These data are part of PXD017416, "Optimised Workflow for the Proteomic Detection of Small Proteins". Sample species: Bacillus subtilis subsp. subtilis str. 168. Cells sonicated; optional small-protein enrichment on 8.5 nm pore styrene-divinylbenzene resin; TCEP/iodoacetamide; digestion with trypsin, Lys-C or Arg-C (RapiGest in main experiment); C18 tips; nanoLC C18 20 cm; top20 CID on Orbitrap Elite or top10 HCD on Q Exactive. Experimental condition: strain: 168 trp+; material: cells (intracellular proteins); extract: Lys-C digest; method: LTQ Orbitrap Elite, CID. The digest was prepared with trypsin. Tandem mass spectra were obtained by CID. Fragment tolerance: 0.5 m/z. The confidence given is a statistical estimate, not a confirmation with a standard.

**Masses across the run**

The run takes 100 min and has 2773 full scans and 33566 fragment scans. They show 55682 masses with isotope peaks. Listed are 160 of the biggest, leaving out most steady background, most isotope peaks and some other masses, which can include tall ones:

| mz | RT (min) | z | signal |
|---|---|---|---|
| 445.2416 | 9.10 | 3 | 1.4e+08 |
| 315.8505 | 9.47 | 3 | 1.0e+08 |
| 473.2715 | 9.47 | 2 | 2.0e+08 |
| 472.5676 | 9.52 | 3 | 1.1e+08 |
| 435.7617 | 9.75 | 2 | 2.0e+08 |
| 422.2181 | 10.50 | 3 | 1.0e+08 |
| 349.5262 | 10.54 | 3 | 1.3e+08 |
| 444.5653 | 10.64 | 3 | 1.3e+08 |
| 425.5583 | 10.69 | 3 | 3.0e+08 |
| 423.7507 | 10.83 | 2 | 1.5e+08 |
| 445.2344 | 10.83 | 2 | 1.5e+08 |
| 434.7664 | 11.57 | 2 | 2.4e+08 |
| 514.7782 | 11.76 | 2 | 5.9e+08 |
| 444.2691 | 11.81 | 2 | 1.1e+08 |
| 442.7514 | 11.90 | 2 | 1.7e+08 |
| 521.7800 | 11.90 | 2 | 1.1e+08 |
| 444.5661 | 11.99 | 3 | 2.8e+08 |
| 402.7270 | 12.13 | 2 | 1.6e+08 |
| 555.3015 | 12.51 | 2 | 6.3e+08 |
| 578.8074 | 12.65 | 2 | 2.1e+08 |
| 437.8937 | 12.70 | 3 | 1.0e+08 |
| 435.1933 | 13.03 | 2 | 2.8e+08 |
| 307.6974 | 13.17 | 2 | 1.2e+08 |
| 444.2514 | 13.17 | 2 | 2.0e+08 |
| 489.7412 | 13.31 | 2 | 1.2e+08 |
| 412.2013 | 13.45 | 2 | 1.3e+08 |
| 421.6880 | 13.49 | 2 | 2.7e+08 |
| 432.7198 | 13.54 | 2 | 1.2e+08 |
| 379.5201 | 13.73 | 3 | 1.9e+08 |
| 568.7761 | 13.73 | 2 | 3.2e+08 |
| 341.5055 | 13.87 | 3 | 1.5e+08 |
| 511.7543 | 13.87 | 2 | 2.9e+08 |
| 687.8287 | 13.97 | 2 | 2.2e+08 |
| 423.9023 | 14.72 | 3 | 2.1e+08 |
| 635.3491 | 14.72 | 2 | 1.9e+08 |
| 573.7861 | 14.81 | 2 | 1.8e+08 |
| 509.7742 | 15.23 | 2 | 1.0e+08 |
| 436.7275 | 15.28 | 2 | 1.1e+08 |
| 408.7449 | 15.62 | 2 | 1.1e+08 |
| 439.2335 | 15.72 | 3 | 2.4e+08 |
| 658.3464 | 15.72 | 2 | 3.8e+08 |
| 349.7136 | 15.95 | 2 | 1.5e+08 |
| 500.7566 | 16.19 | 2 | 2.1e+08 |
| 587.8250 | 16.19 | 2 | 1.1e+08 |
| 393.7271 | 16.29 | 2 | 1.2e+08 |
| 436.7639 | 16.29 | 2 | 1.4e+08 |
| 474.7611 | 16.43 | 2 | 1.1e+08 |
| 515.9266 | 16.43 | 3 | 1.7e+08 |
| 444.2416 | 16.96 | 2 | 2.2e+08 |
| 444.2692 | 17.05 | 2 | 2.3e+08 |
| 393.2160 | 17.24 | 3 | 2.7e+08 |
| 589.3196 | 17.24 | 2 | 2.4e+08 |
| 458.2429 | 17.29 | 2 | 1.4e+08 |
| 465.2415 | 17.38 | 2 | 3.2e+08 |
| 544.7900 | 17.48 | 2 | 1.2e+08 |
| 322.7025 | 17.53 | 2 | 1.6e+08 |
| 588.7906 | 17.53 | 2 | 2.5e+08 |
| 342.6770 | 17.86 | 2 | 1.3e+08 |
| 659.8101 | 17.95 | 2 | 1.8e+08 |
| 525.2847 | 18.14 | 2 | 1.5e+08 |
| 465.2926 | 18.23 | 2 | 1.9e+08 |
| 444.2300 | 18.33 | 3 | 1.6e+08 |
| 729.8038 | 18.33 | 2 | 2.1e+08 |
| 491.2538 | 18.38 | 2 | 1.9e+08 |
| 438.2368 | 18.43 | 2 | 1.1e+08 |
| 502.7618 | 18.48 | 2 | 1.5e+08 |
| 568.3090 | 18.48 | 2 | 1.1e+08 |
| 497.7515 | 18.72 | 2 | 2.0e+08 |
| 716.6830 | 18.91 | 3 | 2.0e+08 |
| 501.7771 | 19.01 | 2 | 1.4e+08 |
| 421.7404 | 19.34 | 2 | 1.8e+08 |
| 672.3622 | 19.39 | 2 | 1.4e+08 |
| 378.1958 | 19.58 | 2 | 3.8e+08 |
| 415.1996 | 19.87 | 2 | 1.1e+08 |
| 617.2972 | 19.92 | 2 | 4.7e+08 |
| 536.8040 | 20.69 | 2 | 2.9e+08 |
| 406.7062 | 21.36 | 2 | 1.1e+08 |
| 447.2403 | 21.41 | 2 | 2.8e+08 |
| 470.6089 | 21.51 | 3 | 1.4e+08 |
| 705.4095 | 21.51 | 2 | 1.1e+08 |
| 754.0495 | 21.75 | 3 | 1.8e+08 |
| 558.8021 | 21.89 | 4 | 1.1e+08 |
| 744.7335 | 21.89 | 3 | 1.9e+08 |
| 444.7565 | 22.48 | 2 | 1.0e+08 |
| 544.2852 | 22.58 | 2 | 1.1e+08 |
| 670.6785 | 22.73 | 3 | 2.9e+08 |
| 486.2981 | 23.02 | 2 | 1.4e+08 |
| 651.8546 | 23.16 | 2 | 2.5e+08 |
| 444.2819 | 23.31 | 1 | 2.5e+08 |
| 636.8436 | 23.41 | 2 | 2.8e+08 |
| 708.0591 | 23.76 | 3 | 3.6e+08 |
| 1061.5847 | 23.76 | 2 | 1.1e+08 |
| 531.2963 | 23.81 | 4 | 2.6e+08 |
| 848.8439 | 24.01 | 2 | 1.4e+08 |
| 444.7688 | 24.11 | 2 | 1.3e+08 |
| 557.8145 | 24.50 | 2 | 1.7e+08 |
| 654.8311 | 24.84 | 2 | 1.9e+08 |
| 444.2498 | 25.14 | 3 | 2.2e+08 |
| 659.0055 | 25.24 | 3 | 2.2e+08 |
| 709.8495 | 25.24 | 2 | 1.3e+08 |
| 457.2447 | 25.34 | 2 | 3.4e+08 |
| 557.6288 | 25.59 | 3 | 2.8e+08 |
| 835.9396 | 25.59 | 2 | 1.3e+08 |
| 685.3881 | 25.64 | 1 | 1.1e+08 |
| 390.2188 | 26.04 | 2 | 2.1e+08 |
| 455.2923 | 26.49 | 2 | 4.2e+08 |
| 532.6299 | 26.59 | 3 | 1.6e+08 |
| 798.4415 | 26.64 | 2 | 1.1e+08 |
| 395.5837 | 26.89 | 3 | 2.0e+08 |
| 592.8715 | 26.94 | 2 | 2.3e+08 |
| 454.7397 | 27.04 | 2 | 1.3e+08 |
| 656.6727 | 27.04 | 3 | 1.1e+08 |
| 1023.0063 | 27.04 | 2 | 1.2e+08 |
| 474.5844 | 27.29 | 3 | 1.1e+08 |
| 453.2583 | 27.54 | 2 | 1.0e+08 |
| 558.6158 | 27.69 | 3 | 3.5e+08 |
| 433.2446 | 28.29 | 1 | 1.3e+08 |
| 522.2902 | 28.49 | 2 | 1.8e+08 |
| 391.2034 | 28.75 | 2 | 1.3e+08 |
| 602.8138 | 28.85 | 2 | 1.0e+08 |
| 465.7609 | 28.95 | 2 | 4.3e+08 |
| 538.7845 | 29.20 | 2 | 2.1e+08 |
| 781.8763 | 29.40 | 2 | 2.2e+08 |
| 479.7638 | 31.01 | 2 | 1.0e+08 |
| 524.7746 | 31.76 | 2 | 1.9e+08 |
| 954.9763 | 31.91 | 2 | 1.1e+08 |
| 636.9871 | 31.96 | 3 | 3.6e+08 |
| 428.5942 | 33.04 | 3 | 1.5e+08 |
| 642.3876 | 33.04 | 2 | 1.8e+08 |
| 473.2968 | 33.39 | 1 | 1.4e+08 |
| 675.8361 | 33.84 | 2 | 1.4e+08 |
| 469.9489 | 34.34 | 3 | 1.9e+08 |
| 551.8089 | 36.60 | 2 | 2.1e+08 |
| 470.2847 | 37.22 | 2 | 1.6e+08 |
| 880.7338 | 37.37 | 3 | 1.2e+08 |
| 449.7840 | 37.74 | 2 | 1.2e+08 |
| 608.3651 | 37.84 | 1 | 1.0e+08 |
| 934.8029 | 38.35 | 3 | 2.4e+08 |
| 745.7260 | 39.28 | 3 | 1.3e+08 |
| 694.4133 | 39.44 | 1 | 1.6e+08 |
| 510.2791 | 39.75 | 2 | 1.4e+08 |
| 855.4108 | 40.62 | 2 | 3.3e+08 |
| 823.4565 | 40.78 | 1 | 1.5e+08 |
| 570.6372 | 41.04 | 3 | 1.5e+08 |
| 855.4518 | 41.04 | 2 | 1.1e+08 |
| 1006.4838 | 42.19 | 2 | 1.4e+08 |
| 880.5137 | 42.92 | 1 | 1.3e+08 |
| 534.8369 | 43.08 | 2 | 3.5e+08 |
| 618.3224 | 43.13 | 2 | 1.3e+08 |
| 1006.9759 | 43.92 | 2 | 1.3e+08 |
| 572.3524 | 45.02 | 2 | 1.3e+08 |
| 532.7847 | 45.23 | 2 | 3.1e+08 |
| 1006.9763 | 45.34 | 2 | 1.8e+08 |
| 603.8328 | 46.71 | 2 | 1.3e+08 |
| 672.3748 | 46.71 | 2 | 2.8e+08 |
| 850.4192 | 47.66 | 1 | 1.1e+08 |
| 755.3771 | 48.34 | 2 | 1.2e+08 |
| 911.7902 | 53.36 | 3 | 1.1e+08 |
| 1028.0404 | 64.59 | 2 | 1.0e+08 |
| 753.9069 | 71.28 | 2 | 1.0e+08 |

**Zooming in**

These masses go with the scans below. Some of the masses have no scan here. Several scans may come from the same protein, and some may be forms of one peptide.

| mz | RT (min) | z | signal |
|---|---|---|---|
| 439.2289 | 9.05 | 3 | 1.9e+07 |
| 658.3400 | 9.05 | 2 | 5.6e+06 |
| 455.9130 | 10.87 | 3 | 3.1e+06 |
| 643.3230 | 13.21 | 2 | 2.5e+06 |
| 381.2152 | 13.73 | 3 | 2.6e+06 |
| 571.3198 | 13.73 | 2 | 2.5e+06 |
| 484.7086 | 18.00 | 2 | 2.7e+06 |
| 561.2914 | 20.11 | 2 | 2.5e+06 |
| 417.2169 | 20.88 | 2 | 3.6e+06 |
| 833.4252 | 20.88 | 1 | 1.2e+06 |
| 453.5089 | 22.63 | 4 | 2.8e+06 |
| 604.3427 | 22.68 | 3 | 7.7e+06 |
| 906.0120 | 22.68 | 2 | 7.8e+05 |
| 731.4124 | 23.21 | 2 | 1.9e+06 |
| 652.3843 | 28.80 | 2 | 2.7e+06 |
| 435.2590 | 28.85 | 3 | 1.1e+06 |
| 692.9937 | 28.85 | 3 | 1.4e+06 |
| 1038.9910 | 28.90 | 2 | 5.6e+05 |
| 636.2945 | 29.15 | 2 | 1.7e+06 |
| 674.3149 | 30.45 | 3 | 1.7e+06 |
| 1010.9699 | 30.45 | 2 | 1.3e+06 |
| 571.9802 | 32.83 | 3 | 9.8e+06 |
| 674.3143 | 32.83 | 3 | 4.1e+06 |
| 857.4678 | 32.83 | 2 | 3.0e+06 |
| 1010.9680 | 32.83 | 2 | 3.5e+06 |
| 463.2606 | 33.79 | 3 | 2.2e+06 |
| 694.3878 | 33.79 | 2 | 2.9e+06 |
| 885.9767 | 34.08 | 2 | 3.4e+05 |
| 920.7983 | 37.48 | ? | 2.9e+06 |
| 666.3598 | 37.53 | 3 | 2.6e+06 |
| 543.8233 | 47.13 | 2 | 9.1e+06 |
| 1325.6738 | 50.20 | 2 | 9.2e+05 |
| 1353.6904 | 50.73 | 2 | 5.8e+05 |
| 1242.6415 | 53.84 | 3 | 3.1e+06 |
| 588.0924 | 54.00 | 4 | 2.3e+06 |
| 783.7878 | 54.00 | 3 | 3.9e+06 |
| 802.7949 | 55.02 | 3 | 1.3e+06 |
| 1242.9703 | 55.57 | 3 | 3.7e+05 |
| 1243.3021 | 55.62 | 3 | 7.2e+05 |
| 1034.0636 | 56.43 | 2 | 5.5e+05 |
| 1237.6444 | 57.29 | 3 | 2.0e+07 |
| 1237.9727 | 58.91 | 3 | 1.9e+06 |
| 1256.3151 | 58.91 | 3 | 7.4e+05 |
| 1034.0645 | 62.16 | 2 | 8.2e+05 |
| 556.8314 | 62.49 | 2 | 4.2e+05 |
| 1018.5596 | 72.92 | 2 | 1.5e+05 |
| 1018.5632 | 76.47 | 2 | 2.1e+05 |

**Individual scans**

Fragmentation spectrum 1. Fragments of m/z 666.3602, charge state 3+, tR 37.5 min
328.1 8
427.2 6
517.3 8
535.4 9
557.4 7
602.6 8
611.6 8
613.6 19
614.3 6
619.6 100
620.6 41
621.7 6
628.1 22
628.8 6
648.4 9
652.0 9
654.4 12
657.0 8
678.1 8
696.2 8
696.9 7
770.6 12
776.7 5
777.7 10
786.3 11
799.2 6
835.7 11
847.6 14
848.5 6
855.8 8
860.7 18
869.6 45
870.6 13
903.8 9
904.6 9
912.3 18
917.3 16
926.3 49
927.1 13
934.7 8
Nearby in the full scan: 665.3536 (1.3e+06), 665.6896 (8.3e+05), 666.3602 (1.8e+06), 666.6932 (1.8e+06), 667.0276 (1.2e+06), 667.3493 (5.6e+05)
Interpreted peaks:
m/z 619.6: y17+++
m/z 926.3: b17++
m/z 869.6: y8 or b16++
m/z 770.6: b14++
m/z 786.3: y14++
m/z 835.7: y15++
m/z 328.1: b3
m/z 678.1: y12++
m/z 557.4: y15+++
m/z 427.2: b4
Sequence: (+26)-DGEVTDDTRIRAALPTIK
Match confidence: outside chance

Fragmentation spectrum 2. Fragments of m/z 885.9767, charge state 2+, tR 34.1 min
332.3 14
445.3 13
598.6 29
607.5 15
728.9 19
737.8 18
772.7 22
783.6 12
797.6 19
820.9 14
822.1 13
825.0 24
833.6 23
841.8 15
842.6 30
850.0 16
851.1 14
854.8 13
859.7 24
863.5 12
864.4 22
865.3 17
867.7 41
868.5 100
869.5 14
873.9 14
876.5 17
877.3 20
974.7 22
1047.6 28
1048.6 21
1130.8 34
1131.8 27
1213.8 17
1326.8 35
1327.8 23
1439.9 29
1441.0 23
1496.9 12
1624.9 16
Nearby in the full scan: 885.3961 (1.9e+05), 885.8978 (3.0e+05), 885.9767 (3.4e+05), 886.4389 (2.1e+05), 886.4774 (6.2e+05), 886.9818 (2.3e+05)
Interpreted peaks:
m/z 1326.8: b12
m/z 1130.8: y11
m/z 1439.9: b13
m/z 1131.8: y11 isotope
m/z 859.7: y9-H2O
m/z 1327.8: b12 isotope
m/z 1441.0: b13 isotope
m/z 772.7: y15++
m/z 974.7: y10
m/z 877.3: precursor-H2O++
m/z 797.6: b7
m/z 876.5: b8-H2O
m/z 1213.8: b11
m/z 1624.9: b16
m/z 607.5: b11++
m/z 332.3: y4
m/z 445.3: y5
m/z 1496.9: b14
Sequence: (cam)-AVSNPDRPFTAIIGGAK
Match confidence: favoured

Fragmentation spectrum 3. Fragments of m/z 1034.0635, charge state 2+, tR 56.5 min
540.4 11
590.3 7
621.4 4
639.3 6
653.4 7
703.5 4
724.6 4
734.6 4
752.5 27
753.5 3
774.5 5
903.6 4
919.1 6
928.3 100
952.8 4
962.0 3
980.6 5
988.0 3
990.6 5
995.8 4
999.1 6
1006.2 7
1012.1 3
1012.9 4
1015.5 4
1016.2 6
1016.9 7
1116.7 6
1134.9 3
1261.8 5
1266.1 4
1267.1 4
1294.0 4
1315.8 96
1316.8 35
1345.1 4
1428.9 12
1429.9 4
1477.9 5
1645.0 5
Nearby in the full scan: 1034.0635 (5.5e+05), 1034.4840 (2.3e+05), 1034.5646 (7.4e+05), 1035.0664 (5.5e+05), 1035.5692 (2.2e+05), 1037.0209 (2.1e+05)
Interpreted peaks:
m/z 928.3: y17++
m/z 1315.8: y12
m/z 1316.8: y12 isotope
m/z 752.5: b7
m/z 1428.9: y13
m/z 590.3: y5
m/z 639.3: b6
m/z 774.5: y7
m/z 1645.0: y15
m/z 1477.9: b14
m/z 724.6: a7
m/z 1429.9: y13 isotope
m/z 734.6: b7-H2O
m/z 903.6: y8
m/z 703.5: y6
m/z 621.4: b6-H2O
m/z 753.5: b7 isotope
Sequence: IVPISEIPSDLEAID(cam)IGTK
Match confidence: favoured

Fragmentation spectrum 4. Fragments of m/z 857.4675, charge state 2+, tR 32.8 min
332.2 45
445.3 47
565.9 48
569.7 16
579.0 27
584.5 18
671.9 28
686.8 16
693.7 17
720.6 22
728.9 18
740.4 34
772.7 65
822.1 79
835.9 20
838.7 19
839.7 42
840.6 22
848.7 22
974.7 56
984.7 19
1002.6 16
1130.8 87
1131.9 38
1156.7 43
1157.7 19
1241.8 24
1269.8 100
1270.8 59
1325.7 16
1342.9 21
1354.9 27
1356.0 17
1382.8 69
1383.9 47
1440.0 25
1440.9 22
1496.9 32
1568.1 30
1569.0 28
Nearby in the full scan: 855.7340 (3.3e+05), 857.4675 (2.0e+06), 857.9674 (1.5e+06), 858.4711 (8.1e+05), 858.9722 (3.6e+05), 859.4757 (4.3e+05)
Interpreted peaks:
m/z 1269.8: b12
m/z 1130.8: y11
m/z 822.1: y16++
m/z 1382.8: b13
m/z 772.7: y15++
m/z 1270.8: b12 isotope
m/z 974.7: y10
m/z 565.9: y11++
m/z 445.3: y5
m/z 1383.9: b13 isotope
m/z 332.2: y4
m/z 1156.7: b11
m/z 1131.9: y11 isotope
m/z 740.4: b7
m/z 1496.9: b15
m/z 671.9: y13++
m/z 579.0: b11++
m/z 1440.0: b14
m/z 1241.8: a12
m/z 848.7: precursor-H2O++
m/z 1440.9: b14 isotope
m/z 1342.9: y13
m/z 984.7: b9
m/z 1157.7: b11 isotope
m/z 728.9: y14++
m/z 584.5: b6
m/z 1325.7: y13-NH3
Sequence: AVSNPDRPFTAIIGGAK
Match confidence: secure

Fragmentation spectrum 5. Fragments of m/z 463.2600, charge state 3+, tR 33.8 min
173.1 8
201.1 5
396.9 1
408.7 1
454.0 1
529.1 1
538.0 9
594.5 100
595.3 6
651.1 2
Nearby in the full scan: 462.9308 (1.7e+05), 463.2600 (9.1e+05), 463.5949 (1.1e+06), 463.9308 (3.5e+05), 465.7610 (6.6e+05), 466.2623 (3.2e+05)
Interpreted peaks:
m/z 594.5: y10++
m/z 538.0: y9++
m/z 173.1: a2
Sequence: SLLEEDKIELAK
Match confidence: probable

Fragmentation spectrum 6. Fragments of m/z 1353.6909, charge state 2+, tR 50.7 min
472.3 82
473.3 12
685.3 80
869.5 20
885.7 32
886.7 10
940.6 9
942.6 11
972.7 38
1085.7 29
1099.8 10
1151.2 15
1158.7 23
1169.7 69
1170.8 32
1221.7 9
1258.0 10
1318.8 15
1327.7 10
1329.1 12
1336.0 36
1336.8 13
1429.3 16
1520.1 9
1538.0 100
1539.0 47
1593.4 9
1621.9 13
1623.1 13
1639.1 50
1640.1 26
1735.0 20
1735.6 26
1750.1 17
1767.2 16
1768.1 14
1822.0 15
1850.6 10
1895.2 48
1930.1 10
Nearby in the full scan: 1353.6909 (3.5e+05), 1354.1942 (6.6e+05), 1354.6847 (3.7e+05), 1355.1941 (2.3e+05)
Interpreted peaks:
m/z 1538.0: y14
m/z 472.3: y4
m/z 685.3: y6
m/z 1169.7: b10
m/z 1639.1: y15
m/z 1895.2: y18
m/z 1539.0: y14 isotope
m/z 972.7: y9
m/z 885.7: y8
m/z 1170.8: b10 isotope
m/z 1085.7: y10
m/z 1640.1: y15 isotope
m/z 1735.0: b15
m/z 869.5: b7
m/z 1750.1: y16-NH3
m/z 1767.2: y16
m/z 1822.0: b16
m/z 1768.1: y16 isotope
m/z 1623.1: b14 isotope
m/z 1621.9: b14
m/z 473.3: y4 isotope
m/z 1327.7: y12
m/z 886.7: y8 isotope
m/z 940.6: b8
m/z 1520.1: y14-H2O
Sequence: (cam)-VTVEYYGAQTPLNQLSSINVPEAR
Match confidence: outside chance
Also possible: VTVE(cam)YYGAQTPLNQLSSINVPEAR, outside chance
Same sequence; the site is what is uncertain.

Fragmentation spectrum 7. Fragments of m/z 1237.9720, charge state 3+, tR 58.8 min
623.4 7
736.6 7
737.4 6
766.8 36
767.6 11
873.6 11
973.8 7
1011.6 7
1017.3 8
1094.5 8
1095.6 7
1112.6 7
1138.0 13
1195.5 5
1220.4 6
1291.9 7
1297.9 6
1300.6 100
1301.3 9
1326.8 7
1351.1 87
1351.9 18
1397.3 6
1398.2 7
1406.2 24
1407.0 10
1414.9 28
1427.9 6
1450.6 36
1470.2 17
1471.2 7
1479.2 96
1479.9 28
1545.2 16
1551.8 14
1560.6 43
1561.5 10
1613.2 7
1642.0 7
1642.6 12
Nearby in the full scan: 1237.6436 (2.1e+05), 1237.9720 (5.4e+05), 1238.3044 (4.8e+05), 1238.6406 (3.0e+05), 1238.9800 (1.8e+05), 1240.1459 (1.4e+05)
Interpreted peaks:
m/z 1300.6: y23++
m/z 1479.2: y27++
m/z 1351.1: y24++
m/z 1560.6: y28++
m/z 1450.6: y26++
m/z 766.8: y13++
m/z 1414.9: y25++
m/z 1406.2: y25-H2O++
m/z 1470.2: y27-H2O++
m/z 1545.2: b28++
m/z 1551.8: y28-H2O++
m/z 1138.0: y20++
m/z 1642.6: y29++
m/z 1094.5: b10-H2O
m/z 1017.3: y18++
m/z 1011.6: b9
m/z 1112.6: b10
m/z 623.4: y5
m/z 736.6: y6
m/z 1291.9: y23-H2O++
m/z 1195.5: y21++
Sequence: VTVEYYGAQTPLN(deam)QLSSIN(deam)VPEARMLVITPYDK
Match confidence: outside chance
Also possible: VTVEYYGAQTPLN(deam)Q(deam)LSSINVPEARMLVITPYDK, outside chance; VTVEYYGAQTPLN(deam)QLSSINVPEARMLVITPYDK with an M+1 precursor, outside chance

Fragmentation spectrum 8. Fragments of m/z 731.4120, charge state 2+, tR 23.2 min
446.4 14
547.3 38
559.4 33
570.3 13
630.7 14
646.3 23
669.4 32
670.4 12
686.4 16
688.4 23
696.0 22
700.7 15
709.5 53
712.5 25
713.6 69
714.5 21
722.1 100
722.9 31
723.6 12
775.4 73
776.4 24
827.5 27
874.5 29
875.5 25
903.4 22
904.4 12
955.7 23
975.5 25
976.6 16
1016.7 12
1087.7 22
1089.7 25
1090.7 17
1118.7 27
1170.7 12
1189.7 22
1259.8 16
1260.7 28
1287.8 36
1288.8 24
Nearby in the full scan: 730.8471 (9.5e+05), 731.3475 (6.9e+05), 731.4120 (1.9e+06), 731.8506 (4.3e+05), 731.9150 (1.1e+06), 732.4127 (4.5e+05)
Interpreted peaks:
m/z 722.1: precursor-H2O++
m/z 1287.8: b12
m/z 559.4: y5
m/z 1260.7: y11-NH3
m/z 827.5: y7-NH3
m/z 1288.8: b12 isotope
m/z 688.4: y6
m/z 1087.7: b10
m/z 903.4: b8
m/z 1189.7: y10-NH3
m/z 696.0: y12++
m/z 1259.8: y11-H2O or a12
m/z 446.4: y4
m/z 1016.7: b9
m/z 904.4: b8 isotope
m/z 1170.7: b11-H2O
Sequence: AIAAYQRELATVR
Match confidence: secure

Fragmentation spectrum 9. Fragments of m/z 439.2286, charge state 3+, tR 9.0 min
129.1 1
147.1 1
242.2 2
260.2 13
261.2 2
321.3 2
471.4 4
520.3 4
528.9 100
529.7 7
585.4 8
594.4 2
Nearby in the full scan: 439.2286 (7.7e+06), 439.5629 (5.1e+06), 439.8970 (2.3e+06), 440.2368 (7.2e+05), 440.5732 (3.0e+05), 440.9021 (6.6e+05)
Interpreted peaks:
m/z 528.9: b9++
m/z 260.2: y2
m/z 585.4: b10++
m/z 471.4: b8++
m/z 321.3: b5++
m/z 242.2: y2-H2O
m/z 129.1: y1-H2O
m/z 147.1: y1
Sequence: NVRRDANDDLK
Match confidence: probable

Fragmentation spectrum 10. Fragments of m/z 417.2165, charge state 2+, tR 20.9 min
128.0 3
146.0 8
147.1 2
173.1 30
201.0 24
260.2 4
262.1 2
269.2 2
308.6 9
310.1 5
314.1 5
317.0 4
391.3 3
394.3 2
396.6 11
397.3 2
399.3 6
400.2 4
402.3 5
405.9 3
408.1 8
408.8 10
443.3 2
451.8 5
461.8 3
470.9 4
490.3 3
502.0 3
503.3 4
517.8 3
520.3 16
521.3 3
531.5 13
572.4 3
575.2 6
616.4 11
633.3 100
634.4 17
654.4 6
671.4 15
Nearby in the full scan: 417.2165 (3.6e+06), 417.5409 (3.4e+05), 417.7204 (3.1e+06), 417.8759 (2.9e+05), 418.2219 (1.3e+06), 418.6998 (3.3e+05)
Interpreted peaks:
m/z 633.3: y5
m/z 173.1: a2
m/z 201.0: b2
m/z 634.4: y5 isotope
m/z 520.3: y4
m/z 616.4: y5-NH3
m/z 408.1: precursor-H2O++
m/z 314.1: b3
m/z 503.3: y4-NH3
m/z 572.4: b5
m/z 521.3: y4 isotope
m/z 391.3: y3
m/z 443.3: b4
m/z 262.1: y2
Sequence: SLLEEDK
Match confidence: secure

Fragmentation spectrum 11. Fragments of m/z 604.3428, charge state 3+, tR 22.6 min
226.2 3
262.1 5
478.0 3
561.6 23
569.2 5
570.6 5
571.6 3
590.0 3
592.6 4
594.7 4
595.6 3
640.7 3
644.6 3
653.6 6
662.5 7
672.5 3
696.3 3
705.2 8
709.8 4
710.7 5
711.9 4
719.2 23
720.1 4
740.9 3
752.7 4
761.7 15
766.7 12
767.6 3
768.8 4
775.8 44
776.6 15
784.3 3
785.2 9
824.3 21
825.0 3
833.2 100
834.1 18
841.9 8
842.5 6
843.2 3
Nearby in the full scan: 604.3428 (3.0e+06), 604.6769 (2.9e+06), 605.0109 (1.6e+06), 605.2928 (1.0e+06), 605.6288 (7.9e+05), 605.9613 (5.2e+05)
Interpreted peaks:
m/z 833.2: b16++
m/z 775.8: b15++
m/z 561.6: y16+++ or b11-H2O++
m/z 719.2: b14++
m/z 766.7: b15-H2O++
m/z 785.2: y15++
m/z 662.5: b13++
m/z 262.1: y2
m/z 672.5: y6
m/z 478.0: b9++
Sequence: ELATVRAGRANPSLLDK
Match confidence: probable

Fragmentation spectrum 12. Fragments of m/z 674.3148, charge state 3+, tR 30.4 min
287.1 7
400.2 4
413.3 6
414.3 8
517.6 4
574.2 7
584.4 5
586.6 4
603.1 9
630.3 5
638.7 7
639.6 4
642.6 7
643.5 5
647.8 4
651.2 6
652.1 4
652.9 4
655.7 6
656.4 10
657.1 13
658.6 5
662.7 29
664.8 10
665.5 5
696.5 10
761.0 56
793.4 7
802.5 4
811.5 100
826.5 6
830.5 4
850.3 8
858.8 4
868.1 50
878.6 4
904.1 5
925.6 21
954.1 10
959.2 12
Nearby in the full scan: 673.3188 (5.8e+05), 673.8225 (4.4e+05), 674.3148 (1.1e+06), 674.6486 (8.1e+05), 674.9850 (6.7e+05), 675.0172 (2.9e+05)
Interpreted peaks:
m/z 811.5: y14++
m/z 761.0: y13++
m/z 868.1: y15++
m/z 925.6: y16++
m/z 696.5: y12++
m/z 954.1: y17++
m/z 574.2: y10++
m/z 287.1: b3
m/z 651.2: b12++
m/z 400.2: b4
Sequence: NGDITEDELRASTEDVQ(deam)K
Match confidence: probable

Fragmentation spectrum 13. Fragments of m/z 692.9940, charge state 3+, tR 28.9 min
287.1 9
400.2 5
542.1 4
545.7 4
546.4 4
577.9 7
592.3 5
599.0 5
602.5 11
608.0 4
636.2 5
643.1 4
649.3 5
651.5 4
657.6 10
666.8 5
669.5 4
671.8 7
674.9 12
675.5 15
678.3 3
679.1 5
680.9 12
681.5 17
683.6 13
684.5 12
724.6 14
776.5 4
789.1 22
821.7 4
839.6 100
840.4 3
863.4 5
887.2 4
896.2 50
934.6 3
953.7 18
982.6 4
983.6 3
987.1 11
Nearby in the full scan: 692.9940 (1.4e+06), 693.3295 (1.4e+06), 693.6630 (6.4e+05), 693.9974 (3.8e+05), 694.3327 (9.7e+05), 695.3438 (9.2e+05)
Relative to scan 12, this peptide measures about 56.04 Da heavier. The peaks in common include scan 12's b3, b4 and b12++. Shifted by that mass, divided by the ion's charge: scan 12's y10++ to 602.5, y12++ to 724.6, y13++ to 789.1, y14++ to 839.6, y15++ to 896.2.
Interpreted peaks:
m/z 839.6: y14++
m/z 896.2: y15++
m/z 789.1: y13++
m/z 953.7: y16++
m/z 675.5: y5
m/z 724.6: y12++
m/z 602.5: y10++
m/z 287.1: b3
m/z 666.8: y11++
m/z 863.4: y7
m/z 400.2: b4
m/z 651.5: b12++
m/z 545.7: y9++
m/z 608.0: b11++
m/z 776.5: y6
m/z 546.4: y4
m/z 934.6: y8
Sequence: NGDITEDELRASTED(cam)VQK
Match confidence: uncertain
Also possible: NGDITEDELRASTE(cam)DVQK, outside chance
Same sequence; the site is what is uncertain.

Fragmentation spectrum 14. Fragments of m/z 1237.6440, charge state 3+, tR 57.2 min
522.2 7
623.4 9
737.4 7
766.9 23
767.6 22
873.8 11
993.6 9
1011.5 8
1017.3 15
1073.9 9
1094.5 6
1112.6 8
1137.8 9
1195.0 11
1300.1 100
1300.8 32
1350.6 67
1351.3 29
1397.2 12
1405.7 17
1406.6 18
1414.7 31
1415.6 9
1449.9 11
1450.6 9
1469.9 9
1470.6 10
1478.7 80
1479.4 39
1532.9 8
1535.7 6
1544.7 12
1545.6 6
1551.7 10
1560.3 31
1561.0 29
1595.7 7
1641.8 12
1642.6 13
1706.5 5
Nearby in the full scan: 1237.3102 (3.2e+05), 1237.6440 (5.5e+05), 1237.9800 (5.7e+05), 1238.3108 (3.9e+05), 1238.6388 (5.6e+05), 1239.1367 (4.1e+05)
Interpreted peaks:
m/z 1300.1: y23++
m/z 1478.7: y27++
m/z 1350.6: y24++
m/z 1560.3: y28++
m/z 1414.7: y25++
m/z 766.9: y13++
m/z 1405.7: y25-H2O++
m/z 1017.3: y18++
m/z 1641.8: y29++
m/z 1544.7: b28++
m/z 1551.7: y28-NH3++ or y28-H2O++
m/z 1073.9: y19++
m/z 1469.9: y27-H2O++
m/z 993.6: b9-H2O
m/z 1450.6: y26++
m/z 623.4: y5
m/z 1532.9: y13
m/z 1011.5: b9
m/z 1112.6: b10
m/z 737.4: b6-H2O
m/z 522.2: y4
m/z 1595.7: b29++
m/z 1094.5: b10-H2O
m/z 1535.7: b28-H2O++
m/z 1706.5: y30++
Sequence: VTVEYYGAQTPLNQLSSIN(deam)VPEARMLVITPYDK
Match confidence: uncertain
Also possible: VTVEYYGAQTPLN(deam)QLSSINVPEARMLVITPYDK, outside chance; VTVEYYGAQTPLNQ(deam)LSSINVPEARMLVITPYDK, outside chance
Same sequence; the site is what is uncertain.

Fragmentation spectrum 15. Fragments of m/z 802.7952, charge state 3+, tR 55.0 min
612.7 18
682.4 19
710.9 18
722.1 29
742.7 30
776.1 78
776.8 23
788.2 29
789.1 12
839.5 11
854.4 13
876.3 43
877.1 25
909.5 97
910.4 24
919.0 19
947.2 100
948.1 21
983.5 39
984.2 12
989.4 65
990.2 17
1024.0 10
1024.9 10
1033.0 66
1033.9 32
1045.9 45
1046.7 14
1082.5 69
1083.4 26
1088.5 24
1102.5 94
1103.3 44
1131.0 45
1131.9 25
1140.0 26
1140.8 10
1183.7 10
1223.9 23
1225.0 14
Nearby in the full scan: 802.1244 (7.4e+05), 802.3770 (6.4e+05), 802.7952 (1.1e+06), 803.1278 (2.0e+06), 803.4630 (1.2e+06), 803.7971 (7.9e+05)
Interpreted peaks:
m/z 1102.5: b20++
m/z 1082.5: b9 or y20++
m/z 1033.0: y19++
m/z 989.4: b18++
m/z 1131.0: b21++
m/z 1045.9: b19++
m/z 983.5: y18++
m/z 1223.9: y12
m/z 919.0: y17++
m/z 612.7: y12++ or y17+++
m/z 1225.0: y12 isotope
m/z 854.4: y16++
m/z 839.5: b15++
m/z 1183.7: b10
Sequence: GE(cam)VVEELRLTPVAARLGELLGK
Match confidence: uncertain
Also possible: (cam)-GEVVEELRLTPVAARLGELLGK, outside chance
Same sequence; the site is what is uncertain.

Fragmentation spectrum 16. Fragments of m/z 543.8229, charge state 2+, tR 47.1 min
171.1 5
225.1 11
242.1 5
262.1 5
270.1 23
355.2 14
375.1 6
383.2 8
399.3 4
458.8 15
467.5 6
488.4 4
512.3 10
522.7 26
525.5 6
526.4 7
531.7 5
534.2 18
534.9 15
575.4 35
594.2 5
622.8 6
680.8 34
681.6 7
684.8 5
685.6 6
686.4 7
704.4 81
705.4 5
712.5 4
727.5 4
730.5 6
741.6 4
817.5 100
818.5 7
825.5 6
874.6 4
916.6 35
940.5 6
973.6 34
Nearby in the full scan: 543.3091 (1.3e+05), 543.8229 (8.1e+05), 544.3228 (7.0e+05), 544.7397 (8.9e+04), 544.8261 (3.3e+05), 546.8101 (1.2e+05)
Interpreted peaks:
m/z 817.5: y7
m/z 704.4: y6
m/z 575.4: y5
m/z 916.6: y8
m/z 973.6: y9
m/z 270.1: b3
m/z 534.9: precursor-H2O++
m/z 458.8: y8++
m/z 355.2: a4
m/z 512.3: b5
m/z 383.2: b4
m/z 686.4: y6-H2O
m/z 818.5: y7 isotope
m/z 940.5: b9
m/z 375.1: y3
m/z 825.5: b8
m/z 262.1: y2
m/z 705.4: y6 isotope
m/z 171.1: b2
m/z 712.5: b7
m/z 488.4: y4
Sequence: IGVIESLLDK
Match confidence: secure

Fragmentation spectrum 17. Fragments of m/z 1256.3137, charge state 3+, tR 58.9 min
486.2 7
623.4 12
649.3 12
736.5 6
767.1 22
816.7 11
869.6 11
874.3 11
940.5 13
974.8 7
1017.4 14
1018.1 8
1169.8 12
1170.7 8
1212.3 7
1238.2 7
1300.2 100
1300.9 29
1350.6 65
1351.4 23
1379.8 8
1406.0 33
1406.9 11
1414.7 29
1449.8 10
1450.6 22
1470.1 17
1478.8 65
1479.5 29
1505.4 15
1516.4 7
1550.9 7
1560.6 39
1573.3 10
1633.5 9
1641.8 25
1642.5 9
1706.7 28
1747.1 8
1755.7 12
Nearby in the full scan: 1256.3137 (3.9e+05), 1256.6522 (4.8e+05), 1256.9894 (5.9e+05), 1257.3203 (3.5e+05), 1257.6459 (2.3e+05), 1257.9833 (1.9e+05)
Interpreted peaks:
m/z 1300.2: y23++
m/z 1350.6: y24++
m/z 1414.7: y25++
m/z 1641.8: y29++
m/z 767.1: y13++
m/z 1017.4: y18++
m/z 940.5: b8
m/z 649.3: b5
m/z 623.4: y5
m/z 1169.8: b10
m/z 1755.7: y31++
m/z 869.6: b7
m/z 816.7: y14++
m/z 1573.3: b28++
m/z 1449.8: y26++
m/z 1170.7: b10 isotope
m/z 1379.8: b12
m/z 1550.9: y28-H2O++
m/z 486.2: b4
m/z 1516.4: b27++
m/z 736.5: y6
Sequence: (cam)-VTVEYYGAQTPLNQLSSINVPEARMLVITPYDK
Match confidence: uncertain

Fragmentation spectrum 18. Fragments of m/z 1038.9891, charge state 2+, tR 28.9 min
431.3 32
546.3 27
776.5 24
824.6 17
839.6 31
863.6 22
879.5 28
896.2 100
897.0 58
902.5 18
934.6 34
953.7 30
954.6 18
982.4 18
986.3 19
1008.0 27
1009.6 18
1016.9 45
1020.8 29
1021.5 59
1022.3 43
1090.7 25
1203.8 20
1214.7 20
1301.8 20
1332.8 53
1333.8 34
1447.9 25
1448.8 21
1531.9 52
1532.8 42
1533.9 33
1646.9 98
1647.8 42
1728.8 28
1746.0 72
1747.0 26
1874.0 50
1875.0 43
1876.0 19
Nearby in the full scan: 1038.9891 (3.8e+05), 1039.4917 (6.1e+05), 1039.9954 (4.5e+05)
Interpreted peaks: no assignments
Sequence: unknown

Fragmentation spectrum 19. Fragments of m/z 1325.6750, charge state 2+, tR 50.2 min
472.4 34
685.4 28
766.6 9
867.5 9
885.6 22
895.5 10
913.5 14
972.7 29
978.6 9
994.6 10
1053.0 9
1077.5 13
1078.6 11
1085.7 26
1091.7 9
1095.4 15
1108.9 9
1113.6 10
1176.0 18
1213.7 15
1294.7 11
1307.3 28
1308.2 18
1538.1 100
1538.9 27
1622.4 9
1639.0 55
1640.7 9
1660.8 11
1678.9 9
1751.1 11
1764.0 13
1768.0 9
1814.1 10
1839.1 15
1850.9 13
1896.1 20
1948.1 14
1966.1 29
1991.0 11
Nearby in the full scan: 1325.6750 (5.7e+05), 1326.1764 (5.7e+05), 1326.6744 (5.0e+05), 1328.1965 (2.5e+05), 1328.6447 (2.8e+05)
Interpreted peaks:
m/z 1538.1: y14
m/z 1639.0: y15
m/z 472.4: y4
m/z 972.7: y9
m/z 1966.1: b18
m/z 685.4: y6
m/z 1538.9: y14 isotope
m/z 1085.7: y10
m/z 885.6: y8
m/z 1896.1: y18
m/z 1839.1: y17
m/z 1213.7: y11
m/z 1948.1: b18-H2O
m/z 1751.1: y16-NH3
m/z 994.6: b9-H2O
m/z 1113.6: b10
m/z 1768.0: y16
m/z 867.5: y8-H2O
m/z 1678.9: b15
Sequence: VTVEYYGAQ(deam)TPLNQLSSINVPEAR
Match confidence: secure

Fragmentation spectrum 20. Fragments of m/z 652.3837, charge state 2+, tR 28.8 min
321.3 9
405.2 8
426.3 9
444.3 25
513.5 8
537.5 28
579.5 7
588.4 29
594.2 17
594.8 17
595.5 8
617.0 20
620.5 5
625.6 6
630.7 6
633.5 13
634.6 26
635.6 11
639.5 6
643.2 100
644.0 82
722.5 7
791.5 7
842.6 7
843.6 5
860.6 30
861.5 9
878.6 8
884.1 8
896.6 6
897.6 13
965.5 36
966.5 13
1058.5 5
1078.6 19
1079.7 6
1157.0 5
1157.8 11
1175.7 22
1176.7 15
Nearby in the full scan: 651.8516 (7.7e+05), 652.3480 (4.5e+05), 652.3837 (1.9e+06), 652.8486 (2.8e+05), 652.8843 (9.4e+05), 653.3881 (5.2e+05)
Interpreted peaks:
m/z 643.2: precursor-H2O++
m/z 965.5: y9
m/z 860.6: b8
m/z 588.4: y11++
m/z 444.3: y4
m/z 1175.7: y11
m/z 1078.6: y10
m/z 1176.7: y11 isotope
m/z 966.5: y9 isotope
m/z 1157.8: b11
m/z 426.3: b4
m/z 321.3: b3-H2O
m/z 878.6: y8
m/z 513.5: b5
m/z 842.6: b8-H2O
m/z 791.5: y7
m/z 1079.7: y10 isotope
m/z 1058.5: b10
Sequence: KPISSFSIPTVK
Match confidence: secure

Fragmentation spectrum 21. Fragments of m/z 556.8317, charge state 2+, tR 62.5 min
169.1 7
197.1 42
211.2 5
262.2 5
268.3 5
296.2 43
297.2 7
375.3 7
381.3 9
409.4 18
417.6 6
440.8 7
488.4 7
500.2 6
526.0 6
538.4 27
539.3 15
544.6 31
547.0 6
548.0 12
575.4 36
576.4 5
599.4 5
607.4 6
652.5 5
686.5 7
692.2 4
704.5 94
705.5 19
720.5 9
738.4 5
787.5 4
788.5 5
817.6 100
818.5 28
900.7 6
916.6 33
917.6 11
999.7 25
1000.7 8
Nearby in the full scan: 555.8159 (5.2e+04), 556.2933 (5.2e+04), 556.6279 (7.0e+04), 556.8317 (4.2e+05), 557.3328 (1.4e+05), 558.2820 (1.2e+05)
Interpreted peaks: no assignments
Sequence: unassigned

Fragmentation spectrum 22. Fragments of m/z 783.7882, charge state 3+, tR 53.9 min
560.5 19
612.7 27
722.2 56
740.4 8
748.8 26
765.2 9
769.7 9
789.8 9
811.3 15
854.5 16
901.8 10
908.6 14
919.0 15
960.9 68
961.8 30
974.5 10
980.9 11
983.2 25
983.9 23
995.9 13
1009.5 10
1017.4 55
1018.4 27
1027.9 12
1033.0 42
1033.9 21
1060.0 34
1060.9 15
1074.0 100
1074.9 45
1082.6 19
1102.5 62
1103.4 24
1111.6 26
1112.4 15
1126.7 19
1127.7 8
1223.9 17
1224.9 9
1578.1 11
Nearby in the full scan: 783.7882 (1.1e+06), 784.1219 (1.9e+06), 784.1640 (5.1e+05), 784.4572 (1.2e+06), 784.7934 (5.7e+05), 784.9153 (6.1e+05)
Interpreted peaks:
m/z 1074.0: b20++
m/z 960.9: b18++
m/z 1102.5: b21++
m/z 722.2: y20+++
m/z 1017.4: b19++
m/z 1033.0: y19++
m/z 612.7: y12++ or b11++
m/z 983.2: y18++
m/z 1082.6: y20++
m/z 1126.7: b10 or y11
m/z 1223.9: y12 or b11
m/z 854.5: y16++
m/z 811.3: b15++
m/z 919.0: y17++
m/z 1027.9: y10
m/z 765.2: y21+++
Sequence: GEVVEELRLTPVAARLGELLGK
Match confidence: secure

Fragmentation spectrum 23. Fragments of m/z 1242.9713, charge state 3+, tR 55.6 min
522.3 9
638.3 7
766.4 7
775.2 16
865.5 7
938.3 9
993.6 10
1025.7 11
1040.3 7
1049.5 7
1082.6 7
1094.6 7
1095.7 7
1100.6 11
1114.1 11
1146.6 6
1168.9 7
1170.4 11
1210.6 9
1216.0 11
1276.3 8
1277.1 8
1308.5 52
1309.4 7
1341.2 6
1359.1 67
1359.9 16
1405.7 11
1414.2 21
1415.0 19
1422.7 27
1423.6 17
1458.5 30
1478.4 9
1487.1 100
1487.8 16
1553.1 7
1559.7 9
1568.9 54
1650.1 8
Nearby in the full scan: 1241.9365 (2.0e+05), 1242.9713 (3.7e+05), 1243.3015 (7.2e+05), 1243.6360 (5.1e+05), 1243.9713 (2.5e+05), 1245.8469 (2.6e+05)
Interpreted peaks:
m/z 1487.1: y27++
m/z 1359.1: y24++
m/z 1308.5: y23++
m/z 1458.5: y26++
m/z 1422.7: y25++
m/z 1414.2: y25-NH3++ or y25-H2O++
m/z 775.2: y13++
m/z 1100.6: y29+++
m/z 1025.7: y18++
m/z 1170.4: y31-H2O+++
m/z 993.6: b9-H2O
m/z 1559.7: y28-H2O++ or y28-NH3++
m/z 522.3: y4
m/z 938.3: y16++
m/z 1650.1: y29++
m/z 1553.1: b28++
m/z 865.5: b8-H2O
Sequence: VTVEYYGAQTPLNQLSSIN(deam)VPEARM(ox)LVITPYDK
Match confidence: uncertain
Also possible: VTVEYYGAQTPLN(deam)QLSSINVPEARM(ox)LVITPYDK, outside chance; VTVEYYGAQTPLNQ(deam)LSSINVPEARM(ox)LVITPYDK, outside chance
Same sequence; the site is what is uncertain.

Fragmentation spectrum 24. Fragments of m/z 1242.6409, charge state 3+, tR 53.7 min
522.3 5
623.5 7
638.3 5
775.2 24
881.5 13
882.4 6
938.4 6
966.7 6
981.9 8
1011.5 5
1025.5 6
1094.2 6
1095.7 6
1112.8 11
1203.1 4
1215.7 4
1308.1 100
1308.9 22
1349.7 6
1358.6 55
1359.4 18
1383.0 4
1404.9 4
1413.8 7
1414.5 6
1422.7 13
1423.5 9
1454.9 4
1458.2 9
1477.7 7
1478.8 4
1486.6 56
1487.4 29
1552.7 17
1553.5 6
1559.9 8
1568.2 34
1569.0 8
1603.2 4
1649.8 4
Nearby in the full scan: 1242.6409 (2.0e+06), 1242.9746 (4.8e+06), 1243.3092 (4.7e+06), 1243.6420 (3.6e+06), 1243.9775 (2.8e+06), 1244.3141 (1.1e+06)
Interpreted peaks:
m/z 1308.1: y23++
m/z 1486.6: y27++
m/z 1358.6: y24++
m/z 1568.2: y28++
m/z 775.2: y13++
m/z 1552.7: b28++
m/z 1422.7: y25++
m/z 881.5: y15++
m/z 1112.8: b10
m/z 1458.2: y26++
m/z 981.9: y17++
m/z 623.5: y5
m/z 938.4: y16++
m/z 1025.5: y18++
m/z 1011.5: b9
m/z 522.3: y4
m/z 1603.2: b29++
Sequence: VTVEYYGAQTPLNQLSSINVPEARM(ox)LVITPYDK
Match confidence: secure

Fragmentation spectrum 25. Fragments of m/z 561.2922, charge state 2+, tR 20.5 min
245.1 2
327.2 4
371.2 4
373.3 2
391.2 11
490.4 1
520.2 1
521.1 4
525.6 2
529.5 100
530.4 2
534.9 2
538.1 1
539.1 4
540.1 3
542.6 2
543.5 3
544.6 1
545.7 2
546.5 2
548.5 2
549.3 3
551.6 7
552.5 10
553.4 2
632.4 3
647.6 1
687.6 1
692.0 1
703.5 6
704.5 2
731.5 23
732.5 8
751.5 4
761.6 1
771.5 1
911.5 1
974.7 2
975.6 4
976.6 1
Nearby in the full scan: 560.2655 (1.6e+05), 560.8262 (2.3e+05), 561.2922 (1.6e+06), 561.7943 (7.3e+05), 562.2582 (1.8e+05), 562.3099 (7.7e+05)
Interpreted peaks:
m/z 731.5: b6
m/z 391.2: y3
m/z 552.5: precursor-H2O++
m/z 732.5: b6 isotope
m/z 703.5: a6
m/z 371.2: b3
m/z 975.6: b8
m/z 751.5: y6
m/z 632.4: b5
m/z 976.6: b8 isotope
Sequence: RVDFNVPM(ox)K
Match confidence: secure

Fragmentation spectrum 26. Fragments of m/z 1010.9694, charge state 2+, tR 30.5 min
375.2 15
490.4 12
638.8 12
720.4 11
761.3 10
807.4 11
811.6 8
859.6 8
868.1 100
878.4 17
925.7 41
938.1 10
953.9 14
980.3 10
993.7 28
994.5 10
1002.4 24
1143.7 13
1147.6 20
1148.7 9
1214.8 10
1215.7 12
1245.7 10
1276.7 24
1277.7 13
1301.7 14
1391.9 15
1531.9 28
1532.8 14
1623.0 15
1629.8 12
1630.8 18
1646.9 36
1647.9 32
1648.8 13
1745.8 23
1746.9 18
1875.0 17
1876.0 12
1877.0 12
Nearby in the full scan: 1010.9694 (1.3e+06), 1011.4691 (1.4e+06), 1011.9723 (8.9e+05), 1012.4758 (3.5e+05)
Same neutral mass as scan 12, in a different charge state and at about the same time. Recurring here: that scan's y14++, y15++, y16++ and y17++.
Interpreted peaks:
m/z 868.1: y15++
m/z 925.7: y16++
m/z 1646.9: b15
m/z 1647.9: b15 isotope
m/z 1276.7: y11
m/z 1745.8: b16
m/z 1147.6: y10
m/z 1746.9: b16 isotope
m/z 1875.0: b17
m/z 878.4: y8
m/z 375.2: y3
m/z 1391.9: y12
m/z 953.9: y17++
m/z 1301.7: b12
m/z 1277.7: y11 isotope
m/z 1143.7: b10
m/z 1876.0: b17 isotope
m/z 638.8: y11++
m/z 490.4: y4
m/z 1629.8: b15-NH3
m/z 807.4: y7
m/z 720.4: y6
m/z 1214.8: b11
m/z 938.1: b17++
m/z 1148.7: y10 isotope
m/z 811.6: y14++
Sequence: NGDITEDELRASTEDVQ(deam)K
Match confidence: probable

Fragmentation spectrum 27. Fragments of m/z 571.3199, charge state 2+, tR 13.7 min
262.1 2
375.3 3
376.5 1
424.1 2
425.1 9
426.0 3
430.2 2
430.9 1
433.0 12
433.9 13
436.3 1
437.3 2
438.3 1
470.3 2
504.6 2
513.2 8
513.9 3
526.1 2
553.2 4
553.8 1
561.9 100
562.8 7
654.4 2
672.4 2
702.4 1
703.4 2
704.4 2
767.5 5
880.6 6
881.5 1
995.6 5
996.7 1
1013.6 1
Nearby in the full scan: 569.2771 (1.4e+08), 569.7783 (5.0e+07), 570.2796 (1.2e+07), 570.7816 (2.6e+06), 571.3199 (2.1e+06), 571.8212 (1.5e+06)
Interpreted peaks:
m/z 561.9: precursor-H2O++
m/z 880.6: b9
m/z 767.5: b8
m/z 375.3: y3
m/z 470.3: b5
m/z 881.5: b9 isotope
Sequence: AGRANPSLLDK
Match confidence: secure

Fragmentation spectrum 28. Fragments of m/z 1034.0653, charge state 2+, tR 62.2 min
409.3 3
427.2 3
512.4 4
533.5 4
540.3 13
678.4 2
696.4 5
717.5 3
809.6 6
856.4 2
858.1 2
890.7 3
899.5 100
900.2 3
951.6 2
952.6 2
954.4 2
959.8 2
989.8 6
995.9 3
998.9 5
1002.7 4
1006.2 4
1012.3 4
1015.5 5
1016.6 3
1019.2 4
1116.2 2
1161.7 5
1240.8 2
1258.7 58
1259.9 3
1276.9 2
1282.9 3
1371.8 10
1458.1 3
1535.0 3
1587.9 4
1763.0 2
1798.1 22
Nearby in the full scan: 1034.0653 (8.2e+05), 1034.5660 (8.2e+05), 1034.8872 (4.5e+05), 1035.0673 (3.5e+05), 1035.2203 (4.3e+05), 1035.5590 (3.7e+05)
Interpreted peaks:
m/z 899.5: y17++
m/z 1258.7: y12
m/z 1798.1: y17
m/z 1371.8: y13
m/z 809.6: b7
m/z 1161.7: y11
m/z 696.4: b6
m/z 533.5: y5
m/z 1587.9: y15
m/z 890.7: y17-H2O++
m/z 717.5: y7
m/z 1535.0: b14
m/z 678.4: b6-H2O
m/z 1763.0: b16
m/z 1240.8: y12-H2O
m/z 959.8: y9
Sequence: (cam)-IVPISEIPSDLEAIDIGTK
Match confidence: favoured

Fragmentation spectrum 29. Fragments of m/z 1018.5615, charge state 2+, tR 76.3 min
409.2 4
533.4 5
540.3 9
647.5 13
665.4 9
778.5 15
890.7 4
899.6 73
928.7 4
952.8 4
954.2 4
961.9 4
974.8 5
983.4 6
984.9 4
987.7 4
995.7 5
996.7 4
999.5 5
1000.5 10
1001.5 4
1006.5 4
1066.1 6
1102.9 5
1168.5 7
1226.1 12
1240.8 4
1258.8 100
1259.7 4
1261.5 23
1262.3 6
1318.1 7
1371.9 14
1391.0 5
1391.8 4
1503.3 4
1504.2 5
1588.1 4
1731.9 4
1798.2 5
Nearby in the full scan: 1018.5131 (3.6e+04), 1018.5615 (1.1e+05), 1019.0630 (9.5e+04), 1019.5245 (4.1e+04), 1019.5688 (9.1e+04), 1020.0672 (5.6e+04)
Interpreted peaks:
m/z 1258.8: y12
m/z 899.6: y17++
m/z 778.5: b7
m/z 1371.9: y13
m/z 647.5: b6-H2O
m/z 665.4: b6
m/z 1798.2: y17
m/z 1504.2: b14
m/z 1391.0: b13
m/z 533.4: y5
m/z 1240.8: y12-H2O
m/z 1259.7: y12 isotope
m/z 890.7: y17-H2O++
m/z 1588.1: y15
m/z 1731.9: b16
Sequence: (+26)-IVPISEIPSDLEAIDIGTK
Match confidence: outside chance

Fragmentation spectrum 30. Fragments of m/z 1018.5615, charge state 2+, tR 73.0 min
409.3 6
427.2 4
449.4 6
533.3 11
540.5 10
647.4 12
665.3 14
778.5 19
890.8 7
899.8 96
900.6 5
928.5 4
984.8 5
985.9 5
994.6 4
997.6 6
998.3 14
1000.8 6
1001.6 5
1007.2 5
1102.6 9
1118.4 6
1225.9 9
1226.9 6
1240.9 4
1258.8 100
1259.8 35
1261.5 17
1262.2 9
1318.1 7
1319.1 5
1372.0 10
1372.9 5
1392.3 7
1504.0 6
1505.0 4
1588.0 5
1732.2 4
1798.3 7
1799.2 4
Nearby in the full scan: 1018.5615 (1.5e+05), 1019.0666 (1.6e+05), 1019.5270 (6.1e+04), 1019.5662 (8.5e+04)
Interpreted peaks:
m/z 1258.8: y12
m/z 899.8: y17++
m/z 1259.8: y12 isotope
m/z 778.5: b7
m/z 665.3: b6
m/z 647.4: b6-H2O
m/z 533.3: y5
m/z 1372.0: y13
m/z 1798.3: y17
m/z 890.8: y17-H2O++
m/z 449.4: b4
m/z 1504.0: b14
m/z 1588.0: y15
m/z 1240.9: y12-H2O
m/z 1799.2: y17 isotope
m/z 1732.2: b16
m/z 1505.0: b14 isotope
Sequence: (+26)-IVPISEIPSDLEAIDIGTK
Match confidence: uncertain

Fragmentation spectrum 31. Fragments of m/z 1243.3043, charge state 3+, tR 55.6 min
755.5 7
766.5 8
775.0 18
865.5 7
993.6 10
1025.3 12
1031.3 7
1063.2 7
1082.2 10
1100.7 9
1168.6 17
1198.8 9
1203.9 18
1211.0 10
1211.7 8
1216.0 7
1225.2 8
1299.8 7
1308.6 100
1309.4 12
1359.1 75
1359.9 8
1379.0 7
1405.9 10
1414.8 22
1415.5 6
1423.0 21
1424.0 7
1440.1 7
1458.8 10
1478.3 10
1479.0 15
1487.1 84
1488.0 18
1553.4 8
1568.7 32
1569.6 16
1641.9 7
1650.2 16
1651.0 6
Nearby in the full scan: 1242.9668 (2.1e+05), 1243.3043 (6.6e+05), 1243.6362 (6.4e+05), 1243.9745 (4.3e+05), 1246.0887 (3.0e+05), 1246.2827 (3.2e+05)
Interpreted peaks:
m/z 1308.6: y23++
m/z 1487.1: y27++
m/z 1359.1: y24++
m/z 1568.7: y28++
m/z 1423.0: y25++
m/z 1203.9: y21++ or b22++
m/z 775.0: y13++
m/z 1650.2: y29++
m/z 1025.3: y18++
m/z 1082.2: y19++
m/z 993.6: b9-H2O
m/z 1478.3: y27-H2O++
m/z 1458.8: y26++
m/z 1100.7: y29+++
m/z 1553.4: b28++
m/z 865.5: b8-H2O
m/z 1299.8: y23-H2O++
m/z 755.5: b6
Sequence: VTVEYYGAQTPLNQ(deam)LSSIN(deam)VPEARM(ox)LVITPYDK
Match confidence: uncertain
Also possible: VTVEYYGAQTPLN(deam)QLSSIN(deam)VPEARM(ox)LVITPYDK, outside chance; VTVEYYGAQTPLN(deam)Q(deam)LSSINVPEARM(ox)LVITPYDK, outside chance
Same sequence; the site is what is uncertain.

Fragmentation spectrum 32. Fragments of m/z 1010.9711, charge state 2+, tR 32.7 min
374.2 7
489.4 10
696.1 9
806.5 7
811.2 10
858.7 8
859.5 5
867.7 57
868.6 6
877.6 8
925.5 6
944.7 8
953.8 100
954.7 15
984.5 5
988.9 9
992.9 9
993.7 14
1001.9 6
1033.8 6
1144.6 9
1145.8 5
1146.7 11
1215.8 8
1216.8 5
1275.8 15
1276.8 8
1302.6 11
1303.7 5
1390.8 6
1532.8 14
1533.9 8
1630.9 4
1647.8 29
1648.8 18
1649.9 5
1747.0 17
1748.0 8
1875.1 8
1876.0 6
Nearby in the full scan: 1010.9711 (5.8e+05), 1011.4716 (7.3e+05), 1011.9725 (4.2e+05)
The same precursor as scan 26, but 2 min later. A modification may sit on another residue here, which would move the fragments between the two sites. The peaks in common include that scan's b17, y14++, y15++ and y17++.
Interpreted peaks:
m/z 953.8: y17++
m/z 867.7: y15++
m/z 1647.8: b15
m/z 1648.8: b15 isotope
m/z 1747.0: b16
m/z 1275.8: y11
m/z 1532.8: b14
m/z 1146.7: y10
m/z 1302.6: b12
m/z 811.2: y14++
m/z 489.4: y4
m/z 1144.6: b10
m/z 696.1: y12++
m/z 1748.0: b16 isotope
m/z 944.7: y17-H2O++
m/z 1276.8: y11 isotope
m/z 1215.8: b11
m/z 1533.9: b14 isotope
m/z 877.6: y8
m/z 1875.1: b17
m/z 858.7: y15-H2O++
m/z 374.2: y3
m/z 806.5: y7
m/z 1001.9: precursor-H2O++
m/z 1033.8: y9
m/z 1876.0: b17 isotope
m/z 1390.8: y12
m/z 1216.8: b11 isotope
m/z 1145.8: b10 isotope
m/z 1303.7: b12 isotope
m/z 1630.9: b15-NH3
Sequence: N(deam)GDITEDELRASTEDVQK
Match confidence: probable

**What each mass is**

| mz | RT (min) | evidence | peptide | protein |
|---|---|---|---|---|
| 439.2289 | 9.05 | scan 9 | NVRRDANDDLK | frr |
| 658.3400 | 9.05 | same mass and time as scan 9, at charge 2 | NVRRDANDDLK | frr |
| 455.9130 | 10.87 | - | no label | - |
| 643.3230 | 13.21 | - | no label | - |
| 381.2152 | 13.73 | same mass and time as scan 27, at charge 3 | AGRANPSLLDK | frr |
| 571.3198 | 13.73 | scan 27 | AGRANPSLLDK | frr |
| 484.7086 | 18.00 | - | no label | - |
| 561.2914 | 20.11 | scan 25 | RVDFNVPM(ox)K | pgk |
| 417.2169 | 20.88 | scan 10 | SLLEEDK | pgk |
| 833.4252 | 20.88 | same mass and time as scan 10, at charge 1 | SLLEEDK | pgk |
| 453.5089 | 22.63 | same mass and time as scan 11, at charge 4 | ELATVRAGRANPSLLDK | frr |
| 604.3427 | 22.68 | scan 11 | ELATVRAGRANPSLLDK | frr |
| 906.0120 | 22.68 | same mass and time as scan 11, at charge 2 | ELATVRAGRANPSLLDK | frr |
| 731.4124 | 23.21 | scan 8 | AIAAYQRELATVR | frr |
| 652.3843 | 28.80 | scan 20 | KPISSFSIPTVK | yxkC |
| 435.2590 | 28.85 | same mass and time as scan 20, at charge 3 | KPISSFSIPTVK | yxkC |
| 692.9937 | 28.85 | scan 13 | NGDITEDELRASTED(cam)VQK (uncertain) | frr, if the peptide is right |
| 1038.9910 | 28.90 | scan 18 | no label | - |
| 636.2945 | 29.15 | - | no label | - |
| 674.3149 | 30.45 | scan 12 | NGDITEDELRASTEDVQ(deam)K | frr |
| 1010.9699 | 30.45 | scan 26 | NGDITEDELRASTEDVQ(deam)K | frr |
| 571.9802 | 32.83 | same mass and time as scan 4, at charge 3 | AVSNPDRPFTAIIGGAK | pgk |
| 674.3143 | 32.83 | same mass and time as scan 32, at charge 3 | N(deam)GDITEDELRASTEDVQK | frr |
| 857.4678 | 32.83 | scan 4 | AVSNPDRPFTAIIGGAK | pgk |
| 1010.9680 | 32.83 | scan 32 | N(deam)GDITEDELRASTEDVQK | frr |
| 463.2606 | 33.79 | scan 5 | SLLEEDKIELAK | pgk |
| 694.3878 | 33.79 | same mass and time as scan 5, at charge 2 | SLLEEDKIELAK | pgk |
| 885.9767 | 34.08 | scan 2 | (cam)-AVSNPDRPFTAIIGGAK (uncertain) | pgk, if the peptide is right |
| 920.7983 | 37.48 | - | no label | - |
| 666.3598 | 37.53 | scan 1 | (+26)-DGEVTDDTRIRAALPTIK (only a guess) | pgk, if the peptide is right |
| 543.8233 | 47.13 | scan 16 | IGVIESLLDK | pgk |
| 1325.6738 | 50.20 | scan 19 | VTVEYYGAQ(deam)TPLNQLSSINVPEAR | frr |
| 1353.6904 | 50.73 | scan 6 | (cam)-VTVEYYGAQTPLNQLSSINVPEAR (only a guess) | frr, if the peptide is right |
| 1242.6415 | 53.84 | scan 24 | VTVEYYGAQTPLNQLSSINVPEARM(ox)LVITPYDK | frr |
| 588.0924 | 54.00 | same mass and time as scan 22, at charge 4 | GEVVEELRLTPVAARLGELLGK | pgk |
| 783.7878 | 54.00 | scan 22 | GEVVEELRLTPVAARLGELLGK | pgk |
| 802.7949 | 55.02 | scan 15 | GE(cam)VVEELRLTPVAARLGELLGK (only a guess) | pgk, if the peptide is right |
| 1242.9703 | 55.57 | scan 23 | VTVEYYGAQTPLNQLSSIN(deam)VPEARM(ox)LVITPYDK (only a guess) | frr, if the peptide is right |
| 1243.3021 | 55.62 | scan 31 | VTVEYYGAQTPLNQ(deam)LSSIN(deam)VPEARM(ox)LVITPYDK (only a guess) | frr, if the peptide is right |
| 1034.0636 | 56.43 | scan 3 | IVPISEIPSDLEAID(cam)IGTK (uncertain) | pgk, if the peptide is right |
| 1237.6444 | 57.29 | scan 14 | VTVEYYGAQTPLNQLSSIN(deam)VPEARMLVITPYDK (site uncertain) | frr |
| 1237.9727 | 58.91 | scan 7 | VTVEYYGAQTPLN(deam)QLSSIN(deam)VPEARMLVITPYDK (only a guess) | frr, if the peptide is right |
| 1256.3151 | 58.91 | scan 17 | (cam)-VTVEYYGAQTPLNQLSSINVPEARMLVITPYDK (only a guess) | frr, if the peptide is right |
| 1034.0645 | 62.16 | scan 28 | (cam)-IVPISEIPSDLEAIDIGTK (uncertain) | pgk, if the peptide is right |
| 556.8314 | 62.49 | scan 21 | no label | - |
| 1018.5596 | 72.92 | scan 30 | (+26)-IVPISEIPSDLEAIDIGTK (only a guess) | pgk, if the peptide is right |
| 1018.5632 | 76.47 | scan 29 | (+26)-IVPISEIPSDLEAIDIGTK (only a guess) | pgk, if the peptide is right |

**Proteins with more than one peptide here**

- Scans 4, 5, 10, 16, 22 and 25: 6 peptides of Phosphoglycerate kinase (pgk, P40924). These scans cover residues 19-27, 65-86, 181-197, 202-211 and 236-247 of its 394 residues. Scans 1, 2, 3, 15, 28, 29 and 30 may belong here too.
- Scans 8, 9, 11, 12, 14, 19, 24, 26, 27 and 32: 7 peptides of Ribosome-recycling factor (frr, P81101). These scans cover residues 16-72, 130-140 and 145-162 of its 185 residues. Scans 6, 7, 13, 17, 23 and 31 may belong here too.